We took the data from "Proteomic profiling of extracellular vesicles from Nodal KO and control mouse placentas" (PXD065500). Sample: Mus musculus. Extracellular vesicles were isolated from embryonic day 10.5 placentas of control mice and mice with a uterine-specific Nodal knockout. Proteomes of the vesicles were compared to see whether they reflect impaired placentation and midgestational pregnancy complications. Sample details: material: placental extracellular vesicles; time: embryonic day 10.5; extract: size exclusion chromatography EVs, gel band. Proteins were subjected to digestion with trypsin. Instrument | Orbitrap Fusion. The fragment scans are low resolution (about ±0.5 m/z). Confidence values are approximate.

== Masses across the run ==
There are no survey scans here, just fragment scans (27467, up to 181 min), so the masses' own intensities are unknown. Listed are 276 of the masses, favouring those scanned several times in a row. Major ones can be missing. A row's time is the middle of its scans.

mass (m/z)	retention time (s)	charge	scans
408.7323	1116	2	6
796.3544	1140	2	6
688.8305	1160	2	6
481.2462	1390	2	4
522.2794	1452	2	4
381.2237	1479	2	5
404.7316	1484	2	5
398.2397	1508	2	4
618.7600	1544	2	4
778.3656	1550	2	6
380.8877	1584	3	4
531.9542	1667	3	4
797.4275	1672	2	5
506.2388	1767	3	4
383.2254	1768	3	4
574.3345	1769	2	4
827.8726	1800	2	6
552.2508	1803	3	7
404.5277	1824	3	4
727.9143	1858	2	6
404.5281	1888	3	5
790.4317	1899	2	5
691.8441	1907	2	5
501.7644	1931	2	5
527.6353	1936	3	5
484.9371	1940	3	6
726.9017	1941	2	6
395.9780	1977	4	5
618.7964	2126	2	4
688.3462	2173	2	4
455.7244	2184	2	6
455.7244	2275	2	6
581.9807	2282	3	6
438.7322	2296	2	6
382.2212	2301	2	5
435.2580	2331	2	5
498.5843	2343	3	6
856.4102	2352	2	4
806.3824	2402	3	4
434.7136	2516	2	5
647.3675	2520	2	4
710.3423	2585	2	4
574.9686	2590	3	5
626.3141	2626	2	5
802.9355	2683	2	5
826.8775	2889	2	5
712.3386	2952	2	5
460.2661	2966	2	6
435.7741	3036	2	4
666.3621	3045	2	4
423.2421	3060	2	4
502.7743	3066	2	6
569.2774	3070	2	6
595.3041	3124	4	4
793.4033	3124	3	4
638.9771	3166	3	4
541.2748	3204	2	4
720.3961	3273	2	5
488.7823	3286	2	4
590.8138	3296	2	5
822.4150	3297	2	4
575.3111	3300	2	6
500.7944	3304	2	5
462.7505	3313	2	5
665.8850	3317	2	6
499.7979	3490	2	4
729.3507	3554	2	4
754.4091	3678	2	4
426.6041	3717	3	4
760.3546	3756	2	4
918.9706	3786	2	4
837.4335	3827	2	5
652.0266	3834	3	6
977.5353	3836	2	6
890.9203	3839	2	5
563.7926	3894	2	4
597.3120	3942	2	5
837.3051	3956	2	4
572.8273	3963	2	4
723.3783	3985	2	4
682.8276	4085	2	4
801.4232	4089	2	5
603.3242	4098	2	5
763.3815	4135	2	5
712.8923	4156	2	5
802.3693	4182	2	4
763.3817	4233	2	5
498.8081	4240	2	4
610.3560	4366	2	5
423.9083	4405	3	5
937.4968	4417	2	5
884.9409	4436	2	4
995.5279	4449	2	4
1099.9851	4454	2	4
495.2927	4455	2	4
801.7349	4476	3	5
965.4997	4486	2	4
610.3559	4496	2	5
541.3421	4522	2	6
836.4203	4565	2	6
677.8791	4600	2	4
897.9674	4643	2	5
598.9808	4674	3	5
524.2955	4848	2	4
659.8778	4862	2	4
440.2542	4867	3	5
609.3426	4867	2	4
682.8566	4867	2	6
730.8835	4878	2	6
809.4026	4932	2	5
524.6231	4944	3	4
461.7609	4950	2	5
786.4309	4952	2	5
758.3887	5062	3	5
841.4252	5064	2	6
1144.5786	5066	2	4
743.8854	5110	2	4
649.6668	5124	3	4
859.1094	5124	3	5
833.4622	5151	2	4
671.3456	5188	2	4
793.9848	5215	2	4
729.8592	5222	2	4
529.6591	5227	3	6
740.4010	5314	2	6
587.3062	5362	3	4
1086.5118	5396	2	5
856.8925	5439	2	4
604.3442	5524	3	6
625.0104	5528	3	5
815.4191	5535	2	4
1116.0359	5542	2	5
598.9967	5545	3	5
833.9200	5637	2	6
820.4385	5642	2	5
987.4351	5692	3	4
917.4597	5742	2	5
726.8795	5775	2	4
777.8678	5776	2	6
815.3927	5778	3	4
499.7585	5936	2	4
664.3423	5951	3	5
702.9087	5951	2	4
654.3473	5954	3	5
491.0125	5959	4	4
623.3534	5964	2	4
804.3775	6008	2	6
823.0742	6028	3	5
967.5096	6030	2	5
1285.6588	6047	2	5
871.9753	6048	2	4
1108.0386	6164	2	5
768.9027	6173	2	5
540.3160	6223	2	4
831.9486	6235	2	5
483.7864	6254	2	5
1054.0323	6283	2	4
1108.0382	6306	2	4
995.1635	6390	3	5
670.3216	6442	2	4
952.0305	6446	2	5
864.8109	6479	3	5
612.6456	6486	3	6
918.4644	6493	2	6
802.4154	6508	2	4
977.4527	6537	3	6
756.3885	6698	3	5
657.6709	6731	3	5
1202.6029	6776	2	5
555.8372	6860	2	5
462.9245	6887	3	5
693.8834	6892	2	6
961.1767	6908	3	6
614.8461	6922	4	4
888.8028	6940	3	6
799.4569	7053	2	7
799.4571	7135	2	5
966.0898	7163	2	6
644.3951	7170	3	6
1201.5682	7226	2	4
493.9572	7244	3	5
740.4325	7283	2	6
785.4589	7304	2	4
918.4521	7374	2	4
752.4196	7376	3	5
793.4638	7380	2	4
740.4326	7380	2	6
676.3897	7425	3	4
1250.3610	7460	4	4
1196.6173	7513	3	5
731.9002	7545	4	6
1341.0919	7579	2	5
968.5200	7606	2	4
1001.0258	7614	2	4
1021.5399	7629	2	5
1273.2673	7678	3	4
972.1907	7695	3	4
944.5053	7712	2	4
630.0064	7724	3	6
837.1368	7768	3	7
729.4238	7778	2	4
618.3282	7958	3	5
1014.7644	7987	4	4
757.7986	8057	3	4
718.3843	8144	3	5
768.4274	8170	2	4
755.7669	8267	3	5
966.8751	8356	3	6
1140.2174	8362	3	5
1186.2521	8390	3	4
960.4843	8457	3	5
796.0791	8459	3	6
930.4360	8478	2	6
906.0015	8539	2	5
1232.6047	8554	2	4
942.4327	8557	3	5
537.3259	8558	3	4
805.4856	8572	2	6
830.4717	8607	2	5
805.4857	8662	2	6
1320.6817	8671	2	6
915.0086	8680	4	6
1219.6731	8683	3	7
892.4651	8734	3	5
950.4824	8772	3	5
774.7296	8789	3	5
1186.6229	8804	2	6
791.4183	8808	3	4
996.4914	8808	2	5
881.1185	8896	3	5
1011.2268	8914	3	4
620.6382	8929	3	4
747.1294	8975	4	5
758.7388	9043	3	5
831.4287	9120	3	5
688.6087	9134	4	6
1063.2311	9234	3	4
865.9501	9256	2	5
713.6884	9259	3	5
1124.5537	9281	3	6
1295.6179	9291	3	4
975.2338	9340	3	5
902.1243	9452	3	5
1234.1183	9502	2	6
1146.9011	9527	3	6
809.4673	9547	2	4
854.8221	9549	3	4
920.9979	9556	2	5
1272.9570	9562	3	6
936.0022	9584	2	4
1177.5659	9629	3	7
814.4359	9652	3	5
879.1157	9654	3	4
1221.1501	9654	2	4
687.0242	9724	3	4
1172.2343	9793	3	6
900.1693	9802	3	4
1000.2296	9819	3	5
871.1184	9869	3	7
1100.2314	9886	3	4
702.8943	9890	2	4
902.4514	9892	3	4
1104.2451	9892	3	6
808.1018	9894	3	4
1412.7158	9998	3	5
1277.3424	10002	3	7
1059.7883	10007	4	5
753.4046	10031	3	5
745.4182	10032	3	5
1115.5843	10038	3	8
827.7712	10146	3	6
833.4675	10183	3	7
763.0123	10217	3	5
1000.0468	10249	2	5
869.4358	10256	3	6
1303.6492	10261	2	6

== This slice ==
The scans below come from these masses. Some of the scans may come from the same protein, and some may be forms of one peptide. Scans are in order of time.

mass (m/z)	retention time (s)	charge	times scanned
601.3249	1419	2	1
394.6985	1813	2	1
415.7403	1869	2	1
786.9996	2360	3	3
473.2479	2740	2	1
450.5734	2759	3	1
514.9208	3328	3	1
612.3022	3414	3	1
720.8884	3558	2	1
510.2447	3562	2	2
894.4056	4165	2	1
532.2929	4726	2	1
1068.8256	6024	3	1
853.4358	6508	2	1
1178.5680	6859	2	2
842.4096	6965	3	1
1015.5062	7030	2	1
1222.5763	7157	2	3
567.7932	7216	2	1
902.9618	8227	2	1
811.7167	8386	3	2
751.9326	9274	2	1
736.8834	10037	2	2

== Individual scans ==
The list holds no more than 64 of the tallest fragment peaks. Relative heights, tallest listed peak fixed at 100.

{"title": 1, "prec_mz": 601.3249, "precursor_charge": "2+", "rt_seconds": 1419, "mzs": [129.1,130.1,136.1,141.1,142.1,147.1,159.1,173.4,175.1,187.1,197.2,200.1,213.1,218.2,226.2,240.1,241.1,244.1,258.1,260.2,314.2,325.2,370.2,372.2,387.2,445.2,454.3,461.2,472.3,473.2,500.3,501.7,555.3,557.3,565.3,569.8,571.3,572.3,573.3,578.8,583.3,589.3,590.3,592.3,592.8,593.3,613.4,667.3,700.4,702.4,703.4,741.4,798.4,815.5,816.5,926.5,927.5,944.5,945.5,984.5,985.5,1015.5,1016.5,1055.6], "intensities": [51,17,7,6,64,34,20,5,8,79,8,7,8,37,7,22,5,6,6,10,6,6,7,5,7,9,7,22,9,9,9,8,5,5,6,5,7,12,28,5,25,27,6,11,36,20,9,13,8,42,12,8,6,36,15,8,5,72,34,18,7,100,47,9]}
Sequence: QEEDKLAQLK
Match probability: 99%
From: Coiled-coil domain containing 191 (Ccdc191, J3QQ27)
Peak labels: 129.1: y1-H2O | 147.1: y1 | 240.1: b2-H2O | 258.1: b2 | 260.2: y2 | 387.2: b3 | 473.2: y8(2+) | 555.3: y5-NH3 | 572.3: y5 | 592.3: precursor-H2O(2+) | 613.4: b5-NH3 | 700.4: y6 | 798.4: y7-NH3 | 815.5: y7 | 816.5: y7+i | 926.5: y8-H2O | 944.5: y8 | 945.5: y8+i | 1055.6: b9

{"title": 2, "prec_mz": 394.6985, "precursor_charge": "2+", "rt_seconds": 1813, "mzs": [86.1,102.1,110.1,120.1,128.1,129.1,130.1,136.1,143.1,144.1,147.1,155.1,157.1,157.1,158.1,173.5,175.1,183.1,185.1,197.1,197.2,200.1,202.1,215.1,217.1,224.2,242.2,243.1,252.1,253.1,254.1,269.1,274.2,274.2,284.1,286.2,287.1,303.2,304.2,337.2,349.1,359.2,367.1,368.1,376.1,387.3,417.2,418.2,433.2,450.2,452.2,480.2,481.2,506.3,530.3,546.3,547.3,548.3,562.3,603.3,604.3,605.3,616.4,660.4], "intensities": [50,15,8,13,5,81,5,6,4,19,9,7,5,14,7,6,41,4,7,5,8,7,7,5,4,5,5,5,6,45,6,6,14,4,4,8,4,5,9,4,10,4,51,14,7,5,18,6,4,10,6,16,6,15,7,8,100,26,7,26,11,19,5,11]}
Sequence: GAIEDQR
Match probability: 95%
From: Angiomotin-like protein 2 (Amotl2, Q8K371)
Peak labels: 86.1: imm(L/I) | 129.1: b2 | 157.1: y1-H2O | 175.1: y1 | 224.2: b3-H2O | 242.2: b3 | 274.2: y4(2+) | 286.2: y2-NH3 | 303.2: y2 | 530.3: y4-NH3 | 547.3: y4 | 548.3: y4+i | 660.4: y5

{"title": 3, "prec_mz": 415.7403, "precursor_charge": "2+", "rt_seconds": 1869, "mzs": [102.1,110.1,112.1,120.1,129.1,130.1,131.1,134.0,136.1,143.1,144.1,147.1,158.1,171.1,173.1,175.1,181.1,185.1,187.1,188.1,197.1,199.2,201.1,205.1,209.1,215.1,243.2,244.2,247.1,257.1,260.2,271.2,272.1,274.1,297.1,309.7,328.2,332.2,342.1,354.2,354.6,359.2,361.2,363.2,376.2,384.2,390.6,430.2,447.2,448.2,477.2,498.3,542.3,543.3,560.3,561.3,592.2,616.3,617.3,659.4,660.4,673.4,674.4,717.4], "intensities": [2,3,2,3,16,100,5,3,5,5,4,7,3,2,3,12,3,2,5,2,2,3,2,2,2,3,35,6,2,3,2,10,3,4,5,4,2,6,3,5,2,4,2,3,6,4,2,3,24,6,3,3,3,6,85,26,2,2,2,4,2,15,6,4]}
Sequence: VNGINVSK
Match probability: 90%
From: Phosphatidylinositol 3,4,5-trisphosphate-dependent Rac exchanger 2 protein (Prex2, Q3LAC4)
Peak labels: 129.1: y1-H2O | 130.1: y1-NH3 | 147.1: y1 | 197.1: b2-NH3 | 243.2: a3 | 271.2: b3 | 384.2: b4 | 430.2: y4-NH3 | 447.2: y4 | 448.2: y4+i | 498.3: b5 | 542.3: y5-H2O | 543.3: y5-NH3 | 560.3: y5 | 561.3: y5+i

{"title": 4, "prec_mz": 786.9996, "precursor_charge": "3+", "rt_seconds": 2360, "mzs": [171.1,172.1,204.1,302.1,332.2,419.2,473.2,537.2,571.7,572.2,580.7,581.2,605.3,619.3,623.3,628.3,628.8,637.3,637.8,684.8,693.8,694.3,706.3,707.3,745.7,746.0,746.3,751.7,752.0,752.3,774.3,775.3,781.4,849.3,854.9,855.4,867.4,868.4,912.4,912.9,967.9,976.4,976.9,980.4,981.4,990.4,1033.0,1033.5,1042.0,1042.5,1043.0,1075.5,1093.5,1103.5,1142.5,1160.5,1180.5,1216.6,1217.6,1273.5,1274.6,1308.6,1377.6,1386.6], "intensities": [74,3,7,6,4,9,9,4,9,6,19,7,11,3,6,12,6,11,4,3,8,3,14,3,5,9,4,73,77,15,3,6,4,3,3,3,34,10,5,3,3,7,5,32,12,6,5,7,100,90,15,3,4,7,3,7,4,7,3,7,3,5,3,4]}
Sequence: no peptide assigned

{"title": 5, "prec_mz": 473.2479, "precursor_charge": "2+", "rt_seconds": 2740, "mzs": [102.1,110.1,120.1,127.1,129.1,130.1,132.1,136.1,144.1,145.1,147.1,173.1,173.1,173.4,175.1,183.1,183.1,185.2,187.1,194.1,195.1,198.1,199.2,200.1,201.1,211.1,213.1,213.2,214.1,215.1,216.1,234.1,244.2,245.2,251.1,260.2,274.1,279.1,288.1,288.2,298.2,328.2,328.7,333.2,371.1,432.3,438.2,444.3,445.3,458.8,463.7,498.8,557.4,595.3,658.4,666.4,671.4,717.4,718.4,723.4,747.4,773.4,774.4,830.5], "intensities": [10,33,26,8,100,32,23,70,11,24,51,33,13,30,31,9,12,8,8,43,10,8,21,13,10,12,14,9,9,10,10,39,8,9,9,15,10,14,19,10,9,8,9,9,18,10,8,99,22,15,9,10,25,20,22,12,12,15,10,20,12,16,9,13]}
Sequence: EGTTAPELK
Match probability: 99%
From: Uncharacterized protein (C130023O10Rik, Q8C8A0)
Peak labels: 102.1: a1 | 129.1: y1-H2O | 147.1: y1 | 187.1: b2 | 260.2: y2 or a3 | 288.1: b3 | 557.4: y5 | 658.4: y6

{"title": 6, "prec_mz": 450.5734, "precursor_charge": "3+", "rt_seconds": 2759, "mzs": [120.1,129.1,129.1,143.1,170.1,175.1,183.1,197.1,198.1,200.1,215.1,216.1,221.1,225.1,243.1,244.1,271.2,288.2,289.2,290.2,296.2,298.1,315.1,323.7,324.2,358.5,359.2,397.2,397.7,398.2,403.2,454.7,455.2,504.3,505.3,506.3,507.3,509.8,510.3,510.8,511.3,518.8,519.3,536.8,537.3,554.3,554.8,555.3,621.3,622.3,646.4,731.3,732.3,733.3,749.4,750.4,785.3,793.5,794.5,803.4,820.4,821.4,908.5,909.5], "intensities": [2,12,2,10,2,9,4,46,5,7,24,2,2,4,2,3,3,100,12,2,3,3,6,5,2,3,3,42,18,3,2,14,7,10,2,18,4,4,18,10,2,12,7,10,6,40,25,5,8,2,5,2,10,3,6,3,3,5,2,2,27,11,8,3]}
Sequence: unknown

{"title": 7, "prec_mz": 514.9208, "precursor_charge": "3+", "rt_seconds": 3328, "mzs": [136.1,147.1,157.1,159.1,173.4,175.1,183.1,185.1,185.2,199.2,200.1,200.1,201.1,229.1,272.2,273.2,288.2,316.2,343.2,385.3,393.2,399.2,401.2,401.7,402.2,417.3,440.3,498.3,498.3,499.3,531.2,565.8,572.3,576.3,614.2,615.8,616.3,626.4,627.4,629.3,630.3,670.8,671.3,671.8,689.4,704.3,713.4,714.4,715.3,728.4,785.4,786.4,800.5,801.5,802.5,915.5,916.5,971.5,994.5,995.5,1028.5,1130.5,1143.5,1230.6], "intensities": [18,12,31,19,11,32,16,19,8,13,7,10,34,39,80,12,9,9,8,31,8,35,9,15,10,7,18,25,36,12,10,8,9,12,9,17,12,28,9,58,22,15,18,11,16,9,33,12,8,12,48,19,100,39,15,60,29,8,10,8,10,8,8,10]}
Sequence: SSEPLDVGSRNPER
Match probability: 50%
From: Synaptojanin-2 (Synj2, Q9D2G5), if the peptide is right
Peak labels: 147.1: a2 | 157.1: y1-H2O or b2-H2O | 175.1: y1 or b2 | 201.1: y3(2+) or b4(2+) | 393.2: b8(2+) | 399.2: y7-H2O(2+) | 401.2: b4 or y3 | 498.3: y4-NH3 | 629.3: b6 | 630.3: b6+i | 671.3: y5 | 728.4: b7 or y13(2+) | 785.4: b8 | 786.4: b8+i | 1028.5: b10

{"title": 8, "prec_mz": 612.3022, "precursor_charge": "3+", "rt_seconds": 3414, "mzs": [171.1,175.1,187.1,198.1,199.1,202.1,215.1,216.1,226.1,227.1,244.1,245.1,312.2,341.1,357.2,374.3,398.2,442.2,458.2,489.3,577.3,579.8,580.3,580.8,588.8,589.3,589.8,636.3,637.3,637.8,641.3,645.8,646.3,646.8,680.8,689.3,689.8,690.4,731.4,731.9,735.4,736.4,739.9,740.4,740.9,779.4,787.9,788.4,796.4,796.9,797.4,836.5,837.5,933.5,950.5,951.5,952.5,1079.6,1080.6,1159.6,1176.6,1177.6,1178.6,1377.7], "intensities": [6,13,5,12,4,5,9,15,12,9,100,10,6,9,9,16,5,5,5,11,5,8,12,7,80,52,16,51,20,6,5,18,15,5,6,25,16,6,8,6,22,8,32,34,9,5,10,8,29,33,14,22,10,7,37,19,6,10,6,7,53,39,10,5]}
Sequence: QSQEFEDSPLSLVMPK
Match probability: 65%
From: Transcription factor E2F7 (E2f7, Q6S7F2), if the peptide is right
Peak labels: 198.1: b2-H2O | 216.1: b2 | 226.1: y2-H2O | 244.1: y2 | 357.2: y3-H2O | 796.4: b14(2+) | 933.5: b8-H2O

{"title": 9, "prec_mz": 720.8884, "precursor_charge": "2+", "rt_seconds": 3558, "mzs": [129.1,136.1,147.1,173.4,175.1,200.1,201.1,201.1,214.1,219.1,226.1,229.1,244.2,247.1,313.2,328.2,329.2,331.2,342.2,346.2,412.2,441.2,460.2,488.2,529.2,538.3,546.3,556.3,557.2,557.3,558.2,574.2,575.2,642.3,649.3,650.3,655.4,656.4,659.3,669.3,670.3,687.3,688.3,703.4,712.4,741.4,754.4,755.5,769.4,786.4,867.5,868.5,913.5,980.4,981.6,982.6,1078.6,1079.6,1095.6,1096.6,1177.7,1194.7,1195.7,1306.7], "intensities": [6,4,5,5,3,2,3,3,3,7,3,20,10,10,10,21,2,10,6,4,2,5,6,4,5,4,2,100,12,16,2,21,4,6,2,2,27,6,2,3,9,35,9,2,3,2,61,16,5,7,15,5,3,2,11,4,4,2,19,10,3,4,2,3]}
Sequence: LDQIHFINERR
Match probability: 99%
From: E1A-binding protein p400 (Ep400, Q8CHI8)
Peak labels: 175.1: y1 | 201.1: a2 | 229.1: b2 | 313.2: y2-H2O | 331.2: y2 | 460.2: y3 | 574.2: y4 | 575.2: y4+i | 655.4: y10-H2O(2+) | 669.3: y5-H2O | 670.3: y5-NH3 | 687.3: y5 | 688.3: y5+i | 754.4: b6 | 755.5: b6+i | 867.5: b7 | 868.5: b7+i | 981.6: b8 | 982.6: b8+i | 1194.7: y9-H2O

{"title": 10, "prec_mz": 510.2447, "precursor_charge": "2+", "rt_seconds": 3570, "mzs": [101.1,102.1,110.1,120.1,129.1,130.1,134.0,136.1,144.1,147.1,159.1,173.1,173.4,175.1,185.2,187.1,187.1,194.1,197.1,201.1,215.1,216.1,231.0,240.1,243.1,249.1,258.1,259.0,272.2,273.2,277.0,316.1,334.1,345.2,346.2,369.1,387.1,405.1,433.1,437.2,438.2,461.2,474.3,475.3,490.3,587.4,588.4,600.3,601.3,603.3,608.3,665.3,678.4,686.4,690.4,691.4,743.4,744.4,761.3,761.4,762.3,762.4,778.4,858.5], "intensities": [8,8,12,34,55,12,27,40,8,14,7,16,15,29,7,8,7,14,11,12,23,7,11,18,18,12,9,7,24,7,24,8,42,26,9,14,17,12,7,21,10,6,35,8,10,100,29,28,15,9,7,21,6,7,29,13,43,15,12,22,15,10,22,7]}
Sequence: LDTSLGC[+58.0055]PR
Match probability: 65%
Competing matches: TLDGELDEK [5%]
Another sequence also explains some of the peaks.
From: Methionine-R-sulfoxide reductase B2, mitochondrial (Msrb2, Q78J03), if the peptide is right
Peak labels for the first candidate: 175.1: y1 | 201.1: a2 | 272.2: y2 | 433.1: y3 | 490.3: y4 | 587.4: b6 | 588.4: b6+i | 603.3: y5 | 690.4: y6 | 691.4: y6+i

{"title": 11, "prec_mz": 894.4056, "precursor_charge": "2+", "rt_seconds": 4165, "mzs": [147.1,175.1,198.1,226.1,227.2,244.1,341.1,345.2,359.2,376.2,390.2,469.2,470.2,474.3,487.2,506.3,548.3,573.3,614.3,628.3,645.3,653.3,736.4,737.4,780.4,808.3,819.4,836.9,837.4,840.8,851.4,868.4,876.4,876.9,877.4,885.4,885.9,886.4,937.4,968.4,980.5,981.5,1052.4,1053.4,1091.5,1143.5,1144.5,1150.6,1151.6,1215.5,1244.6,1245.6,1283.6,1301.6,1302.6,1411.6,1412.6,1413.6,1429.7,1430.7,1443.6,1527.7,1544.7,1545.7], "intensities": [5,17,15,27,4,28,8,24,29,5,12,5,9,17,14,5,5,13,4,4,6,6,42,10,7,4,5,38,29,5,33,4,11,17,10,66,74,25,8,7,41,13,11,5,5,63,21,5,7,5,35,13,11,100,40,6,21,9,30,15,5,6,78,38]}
Sequence: DGAVMDGWPGEADKPSR
Match probability: 90%
From: Small G protein signaling modulator 1 (Sgsm1, Q8BPQ7)
Peak labels: 175.1: y1 | 226.1: b3-H2O | 244.1: b3 | 341.1: y3-H2O | 359.2: y3 | 474.3: b5 | 487.2: y4 | 628.3: b7-H2O | 808.3: y15(2+) | 836.9: y16(2+) | 885.4: precursor-H2O(2+) | 968.4: b10-H2O | 1283.6: b13-H2O | 1301.6: b13 | 1302.6: b13+i | 1411.6: b14-H2O | 1412.6: b14-NH3 | 1413.6: b14-NH3+i | 1429.7: b14 | 1430.7: b14+i | 1527.7: y14-NH3 | 1544.7: y14 | 1545.7: y14+i

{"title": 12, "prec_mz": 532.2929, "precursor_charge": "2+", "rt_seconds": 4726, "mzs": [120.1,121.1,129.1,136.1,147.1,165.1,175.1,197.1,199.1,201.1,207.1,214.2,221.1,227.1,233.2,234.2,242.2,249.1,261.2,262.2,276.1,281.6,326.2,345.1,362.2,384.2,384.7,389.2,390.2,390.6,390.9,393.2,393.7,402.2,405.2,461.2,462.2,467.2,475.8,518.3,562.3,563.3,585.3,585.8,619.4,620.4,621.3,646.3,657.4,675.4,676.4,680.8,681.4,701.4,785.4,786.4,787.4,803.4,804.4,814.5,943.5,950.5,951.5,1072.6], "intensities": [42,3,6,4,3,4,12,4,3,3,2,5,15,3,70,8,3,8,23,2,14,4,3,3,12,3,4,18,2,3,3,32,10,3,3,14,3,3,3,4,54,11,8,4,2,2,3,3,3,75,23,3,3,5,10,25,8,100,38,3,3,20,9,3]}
Sequence: MEAGISSKLK
Match probability: 90%
From: Uncharacterized protein (Il1bos, Q8C678)
Peak labels: 129.1: y1-H2O | 147.1: y1 | 233.2: a2 | 242.2: y2-H2O | 261.2: b2 | 389.2: b4 | 390.2: b4+i | 562.3: y5 | 563.3: y5+i | 675.4: y6 | 676.4: b7 | 786.4: b8-H2O | 803.4: y8

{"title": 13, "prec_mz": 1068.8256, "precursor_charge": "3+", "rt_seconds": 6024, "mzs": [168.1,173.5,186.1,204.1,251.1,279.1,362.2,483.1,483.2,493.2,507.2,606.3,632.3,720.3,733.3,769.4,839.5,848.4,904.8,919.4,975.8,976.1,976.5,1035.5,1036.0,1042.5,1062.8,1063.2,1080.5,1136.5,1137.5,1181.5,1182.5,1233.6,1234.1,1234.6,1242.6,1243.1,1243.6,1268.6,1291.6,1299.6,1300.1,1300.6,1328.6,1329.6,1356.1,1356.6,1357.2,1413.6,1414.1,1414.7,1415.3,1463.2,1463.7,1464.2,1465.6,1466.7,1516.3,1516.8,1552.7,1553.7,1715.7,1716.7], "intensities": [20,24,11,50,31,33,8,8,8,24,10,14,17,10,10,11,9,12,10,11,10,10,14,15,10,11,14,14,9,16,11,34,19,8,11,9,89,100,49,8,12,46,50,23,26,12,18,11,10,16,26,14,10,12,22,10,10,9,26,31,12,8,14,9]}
Sequence: no confident match

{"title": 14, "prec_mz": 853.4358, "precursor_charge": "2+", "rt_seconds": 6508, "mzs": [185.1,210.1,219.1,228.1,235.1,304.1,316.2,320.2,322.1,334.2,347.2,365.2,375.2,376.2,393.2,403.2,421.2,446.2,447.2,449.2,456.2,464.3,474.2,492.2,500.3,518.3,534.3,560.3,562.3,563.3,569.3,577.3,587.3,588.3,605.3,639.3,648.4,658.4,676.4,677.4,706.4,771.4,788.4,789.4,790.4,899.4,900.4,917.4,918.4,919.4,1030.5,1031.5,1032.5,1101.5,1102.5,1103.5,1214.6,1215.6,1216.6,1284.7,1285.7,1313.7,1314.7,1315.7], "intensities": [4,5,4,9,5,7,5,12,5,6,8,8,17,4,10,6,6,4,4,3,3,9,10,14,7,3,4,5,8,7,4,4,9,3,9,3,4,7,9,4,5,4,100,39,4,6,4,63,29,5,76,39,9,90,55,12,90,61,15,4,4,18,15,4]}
Sequence: GLEM[Oxidation]KTILAENDEVK
Match probability: 45%
From: Protein Jade-1 (Jade1, Q6ZPI0), if the peptide is right
Peak labels: 228.1: y2-H2O | 375.2: y3 | 376.2: y3+i | 447.2: b4 | 587.3: y5-NH3 | 588.3: y5-NH3+i | 648.4: a6 | 658.4: b6-H2O | 676.4: b6 | 677.4: b6+i | 771.4: b7-H2O | 899.4: y8-H2O | 917.4: y8 | 918.4: y8+i | 1030.5: y9 | 1031.5: y9+i | 1216.6: b11 | 1313.7: b12-H2O | 1314.7: b12-H2O+i

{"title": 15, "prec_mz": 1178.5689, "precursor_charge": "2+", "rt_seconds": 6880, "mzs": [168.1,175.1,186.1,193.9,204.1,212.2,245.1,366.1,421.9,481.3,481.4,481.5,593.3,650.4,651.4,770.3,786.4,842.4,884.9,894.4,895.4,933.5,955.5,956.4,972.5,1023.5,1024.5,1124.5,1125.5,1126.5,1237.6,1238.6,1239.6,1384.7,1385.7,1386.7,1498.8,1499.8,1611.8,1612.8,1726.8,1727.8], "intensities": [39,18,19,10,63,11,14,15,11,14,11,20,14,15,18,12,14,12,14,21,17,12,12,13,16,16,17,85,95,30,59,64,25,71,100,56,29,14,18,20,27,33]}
Sequence: SVNESLN[Deamidated]NLFITEEDYQALR
Match probability: 30%
Competing matches: SVNESLNN[Deamidated]LFITEEDYQALR [5%]
The peaks do not settle the modification site.
From: Clathrin heavy chain 1 (Cltc, Q68FD5), if the peptide is right
Peak labels for the first candidate: 175.1: y1 | 650.4: y5 | 842.4: b8-NH3 | 894.4: y7 | 955.5: b9-NH3 | 972.5: b9 | 1023.5: y8 | 1124.5: y9 | 1237.6: y10 | 1384.7: y11 | 1611.8: y13 | 1612.8: y13+i | 1726.8: y14 | 1727.8: y14+i

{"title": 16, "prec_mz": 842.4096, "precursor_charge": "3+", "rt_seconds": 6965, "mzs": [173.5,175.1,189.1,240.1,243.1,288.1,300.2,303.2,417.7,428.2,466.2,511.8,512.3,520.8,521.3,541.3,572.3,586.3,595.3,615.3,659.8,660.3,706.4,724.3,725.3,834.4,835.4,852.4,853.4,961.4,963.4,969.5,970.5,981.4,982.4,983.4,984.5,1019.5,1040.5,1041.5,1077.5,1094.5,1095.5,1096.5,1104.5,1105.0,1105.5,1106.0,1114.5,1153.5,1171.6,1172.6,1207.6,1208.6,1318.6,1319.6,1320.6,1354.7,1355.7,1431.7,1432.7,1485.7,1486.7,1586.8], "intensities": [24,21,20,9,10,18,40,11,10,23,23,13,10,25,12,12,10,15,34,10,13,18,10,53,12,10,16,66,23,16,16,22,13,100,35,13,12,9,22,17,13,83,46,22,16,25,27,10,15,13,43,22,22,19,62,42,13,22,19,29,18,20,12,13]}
Sequence: LSSDC[+58.0055]EDQIRIIIQESALDYR
Match probability: 90%
From: Golgi apparatus protein 1 (Glg1, Q61543)
Peak labels: 175.1: y1 | 288.1: b3 | 659.8: b11(2+) | 724.3: y6 | 725.3: y6+i | 835.4: y7-H2O | 853.4: y7 | 963.4: y8-H2O | 981.4: y8 | 982.4: y8+i | 1077.5: y9-NH3 | 1094.5: y9 | 1095.5: y9+i | 1207.6: y10 | 1208.6: y10+i | 1318.6: b11 | 1319.6: b11+i | 1431.7: b12 | 1432.7: b12+i

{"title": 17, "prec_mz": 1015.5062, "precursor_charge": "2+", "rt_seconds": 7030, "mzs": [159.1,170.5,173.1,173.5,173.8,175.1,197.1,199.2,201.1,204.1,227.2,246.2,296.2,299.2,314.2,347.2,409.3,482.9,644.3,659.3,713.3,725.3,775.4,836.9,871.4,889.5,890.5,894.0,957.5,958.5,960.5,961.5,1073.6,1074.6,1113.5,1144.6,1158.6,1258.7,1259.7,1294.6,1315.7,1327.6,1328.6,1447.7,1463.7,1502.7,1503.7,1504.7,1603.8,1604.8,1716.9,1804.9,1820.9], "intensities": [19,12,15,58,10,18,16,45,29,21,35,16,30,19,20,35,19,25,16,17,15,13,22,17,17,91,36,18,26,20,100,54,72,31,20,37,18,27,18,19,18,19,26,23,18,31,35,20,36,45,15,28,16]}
Sequence: LDPTLSVDDLAN[Deamidated]SGQVGTAR
Match probability: 35%
From: TGF-beta receptor type-2 (Tgfbr2, Q62312), if the peptide is right
Peak labels: 175.1: y1 | 201.1: a2 | 246.2: y2 | 347.2: y3 | 409.3: b4-H2O | 775.4: y8 | 890.5: y9 | 961.5: y10 | 1074.6: y11 | 1603.8: y16 | 1604.8: y16+i

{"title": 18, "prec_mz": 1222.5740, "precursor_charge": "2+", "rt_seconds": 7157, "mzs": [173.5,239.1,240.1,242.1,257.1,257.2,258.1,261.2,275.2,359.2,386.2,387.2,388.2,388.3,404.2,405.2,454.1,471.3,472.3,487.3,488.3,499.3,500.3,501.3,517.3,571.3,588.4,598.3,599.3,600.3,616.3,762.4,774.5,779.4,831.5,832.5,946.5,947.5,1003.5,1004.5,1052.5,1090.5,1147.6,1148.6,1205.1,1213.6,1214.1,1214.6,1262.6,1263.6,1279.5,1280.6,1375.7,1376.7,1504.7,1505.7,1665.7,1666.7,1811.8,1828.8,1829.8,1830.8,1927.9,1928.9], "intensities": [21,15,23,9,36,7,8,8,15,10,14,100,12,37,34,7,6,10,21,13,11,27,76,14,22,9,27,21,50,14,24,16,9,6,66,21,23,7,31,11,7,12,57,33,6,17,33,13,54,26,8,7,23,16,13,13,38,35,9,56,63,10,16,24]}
Sequence: C[+58.0055]NKVLFMSSEENQDFPTVGLK
Match probability: 45%
From: Glycoprotein-N-acetylgalactosamine 3-beta-galactosyltransferase 1 (C1galt1, Q9JJ06), if the peptide is right
Peak labels: 242.1: y2-H2O | 386.2: b3-H2O | 387.2: b3-NH3 | 388.2: b3-NH3+i | 404.2: b3 | 405.2: b3+i | 499.3: y5-H2O | 500.3: y5-NH3 | 501.3: y5-NH3+i | 517.3: y5 | 588.4: a5 | 598.3: b5-H2O | 599.3: b5-NH3 or b10(2+) | 616.3: b5 | 1213.6: precursor-H2O(2+) | 1665.7: b14-H2O | 1666.7: b14-H2O+i | 1811.8: y16-NH3 | 1828.8: y16 | 1829.8: y16+i | 1927.9: b16

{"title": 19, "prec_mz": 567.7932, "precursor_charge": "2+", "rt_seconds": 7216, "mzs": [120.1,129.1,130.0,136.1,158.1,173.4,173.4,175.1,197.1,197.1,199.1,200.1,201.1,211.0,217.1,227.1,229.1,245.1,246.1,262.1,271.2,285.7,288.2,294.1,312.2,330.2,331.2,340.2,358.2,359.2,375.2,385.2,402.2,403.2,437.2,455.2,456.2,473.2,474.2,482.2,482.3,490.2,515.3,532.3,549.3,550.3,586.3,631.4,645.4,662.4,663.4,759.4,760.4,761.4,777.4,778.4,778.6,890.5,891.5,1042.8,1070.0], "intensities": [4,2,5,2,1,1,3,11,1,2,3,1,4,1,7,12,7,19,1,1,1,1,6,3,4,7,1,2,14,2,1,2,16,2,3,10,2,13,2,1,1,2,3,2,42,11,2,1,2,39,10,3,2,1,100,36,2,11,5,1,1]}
Sequence: MLNNLM[Oxidation]LNR
Match probability: 98%
From: Proliferation marker protein Ki-67 (Mki67, E9PVX6)
Peak labels: 175.1: y1 | 217.1: a2 | 227.1: b2-H2O | 245.1: b2 | 385.2: y3-NH3 | 402.2: y3 | 403.2: y3+i | 455.2: b4-H2O | 473.2: b4 | 474.2: b4+i | 549.3: y4 | 550.3: y4+i | 586.3: b5 | 662.4: y5 | 663.4: y5+i | 759.4: y6-NH3 | 890.5: y7 | 891.5: y7+i

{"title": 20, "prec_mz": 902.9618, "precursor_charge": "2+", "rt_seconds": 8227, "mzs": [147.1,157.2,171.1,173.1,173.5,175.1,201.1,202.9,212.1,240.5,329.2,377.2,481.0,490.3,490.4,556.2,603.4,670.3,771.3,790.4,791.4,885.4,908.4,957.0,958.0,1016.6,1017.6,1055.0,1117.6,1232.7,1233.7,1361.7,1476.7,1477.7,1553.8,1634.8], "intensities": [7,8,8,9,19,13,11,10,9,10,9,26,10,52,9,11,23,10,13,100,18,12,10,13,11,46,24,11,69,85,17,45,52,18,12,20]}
Sequence: IKSENTDQSGRVLSDR
Match probability: 90%
From: Ubiquitin carboxyl-terminal hydrolase 8 (Usp8, Q80U87)
Peak labels: 157.2: y1-H2O | 175.1: y1 | 329.2: b3 | 377.2: y3 | 490.3: y4 | 771.3: b7-NH3 | 1017.6: y9 | 1233.7: y11 | 1476.7: y13 | 1477.7: y13+i

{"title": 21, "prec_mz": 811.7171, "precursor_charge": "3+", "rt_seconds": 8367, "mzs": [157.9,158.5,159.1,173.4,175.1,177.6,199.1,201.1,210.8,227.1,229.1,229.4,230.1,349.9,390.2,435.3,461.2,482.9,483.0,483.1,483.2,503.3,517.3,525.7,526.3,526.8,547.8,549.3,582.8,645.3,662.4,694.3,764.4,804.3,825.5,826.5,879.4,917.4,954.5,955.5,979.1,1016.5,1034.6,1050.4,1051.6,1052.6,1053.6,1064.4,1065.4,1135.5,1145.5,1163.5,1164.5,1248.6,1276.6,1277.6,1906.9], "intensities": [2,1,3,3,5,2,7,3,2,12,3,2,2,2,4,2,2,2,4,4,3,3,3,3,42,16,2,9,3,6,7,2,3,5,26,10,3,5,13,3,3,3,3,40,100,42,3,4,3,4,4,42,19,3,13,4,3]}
Sequence: unknown

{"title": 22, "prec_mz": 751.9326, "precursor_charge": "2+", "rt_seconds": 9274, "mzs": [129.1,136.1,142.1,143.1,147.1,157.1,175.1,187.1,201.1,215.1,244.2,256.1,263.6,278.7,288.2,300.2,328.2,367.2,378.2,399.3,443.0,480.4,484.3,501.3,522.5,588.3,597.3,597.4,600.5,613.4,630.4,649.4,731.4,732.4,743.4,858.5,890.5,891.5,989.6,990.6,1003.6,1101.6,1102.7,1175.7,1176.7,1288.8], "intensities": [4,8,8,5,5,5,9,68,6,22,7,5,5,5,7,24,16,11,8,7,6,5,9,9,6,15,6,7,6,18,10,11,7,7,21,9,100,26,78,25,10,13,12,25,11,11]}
Sequence: LTSVVLTVSIWER
Match probability: 70%
Competing matches: LTLKEVFENGKPK [5%]
Another sequence also explains some of the peaks.
From: ORF 2 (Tcte1, Q62295), if the peptide is right
Peak labels for the first candidate: 157.1: y1-H2O | 175.1: y1 | 187.1: a2 | 215.1: b2 | 613.4: b6 | 890.5: y7 | 891.5: y7+i | 1003.6: y8 | 1102.7: y9 | 1288.8: y11

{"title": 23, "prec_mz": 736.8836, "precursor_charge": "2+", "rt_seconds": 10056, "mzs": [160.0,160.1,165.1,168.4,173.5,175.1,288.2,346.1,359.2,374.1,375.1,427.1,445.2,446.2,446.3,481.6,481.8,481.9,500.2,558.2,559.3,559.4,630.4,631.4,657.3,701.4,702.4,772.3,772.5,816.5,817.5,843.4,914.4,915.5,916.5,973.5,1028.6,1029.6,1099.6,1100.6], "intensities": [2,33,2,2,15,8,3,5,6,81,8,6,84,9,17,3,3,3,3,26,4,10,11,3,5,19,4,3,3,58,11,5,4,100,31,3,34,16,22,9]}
Sequence: AKGNEQSFHVSLR
Match probability: 30%
Competing matches: EAMLIPC[Carboxymethyl]KPVSAR [10%]
Another sequence also explains some of the peaks.
Peak labels for the first candidate: 175.1: y1 | 288.2: y2 | 500.2: b5 | 701.4: y12(2+) | 973.5: y8

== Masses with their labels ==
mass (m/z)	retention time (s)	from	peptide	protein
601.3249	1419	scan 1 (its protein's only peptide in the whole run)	QEEDKLAQLK	Ccdc191 (rests on one peptide)
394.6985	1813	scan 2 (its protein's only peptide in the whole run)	GAIEDQR	Amotl2 (rests on one peptide)
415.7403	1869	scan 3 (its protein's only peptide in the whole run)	VNGINVSK	Prex2 (rests on one peptide)
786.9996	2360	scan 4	not assigned	-
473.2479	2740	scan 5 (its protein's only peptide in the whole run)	EGTTAPELK	Uncharacterized protein (Q8C8A0) (rests on one peptide)
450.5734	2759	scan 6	not assigned	-
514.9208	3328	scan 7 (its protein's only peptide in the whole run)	SSEPLDVGSRNPER (uncertain)	Synj2, if the peptide is right (rests on one peptide)
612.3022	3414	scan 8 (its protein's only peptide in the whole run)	QSQEFEDSPLSLVMPK (uncertain)	E2f7, if the peptide is right (rests on one peptide)
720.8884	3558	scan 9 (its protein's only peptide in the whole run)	LDQIHFINERR	Ep400 (rests on one peptide)
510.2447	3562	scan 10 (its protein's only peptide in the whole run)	LDTSLGC[+58.0055]PR (uncertain)	Msrb2, if the peptide is right (rests on one peptide)
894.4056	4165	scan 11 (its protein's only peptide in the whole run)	DGAVMDGWPGEADKPSR	Sgsm1 (rests on one peptide)
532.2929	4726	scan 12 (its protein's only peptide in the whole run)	MEAGISSKLK	Il1bos (rests on one peptide)
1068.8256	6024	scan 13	not assigned	-
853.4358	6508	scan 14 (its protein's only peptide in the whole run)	GLEM[Oxidation]KTILAENDEVK (only a guess)	Jade1, if the peptide is right (rests on one peptide)
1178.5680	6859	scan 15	SVNESLN[Deamidated]NLFITEEDYQALR (only a guess)	Cltc, if the peptide is right
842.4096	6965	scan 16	LSSDC[+58.0055]EDQIRIIIQESALDYR	Glg1
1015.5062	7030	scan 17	LDPTLSVDDLAN[Deamidated]SGQVGTAR (only a guess)	Tgfbr2, if the peptide is right
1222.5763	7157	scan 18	C[+58.0055]NKVLFMSSEENQDFPTVGLK (only a guess)	C1galt1, if the peptide is right
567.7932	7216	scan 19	MLNNLM[Oxidation]LNR	Mki67
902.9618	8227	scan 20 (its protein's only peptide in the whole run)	IKSENTDQSGRVLSDR	Usp8 (rests on one peptide)
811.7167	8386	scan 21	not assigned	-
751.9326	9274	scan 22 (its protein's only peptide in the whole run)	LTSVVLTVSIWER (uncertain)	Tcte1, if the peptide is right (rests on one peptide)
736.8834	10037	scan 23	AKGNEQSFHVSLR (only a guess)	-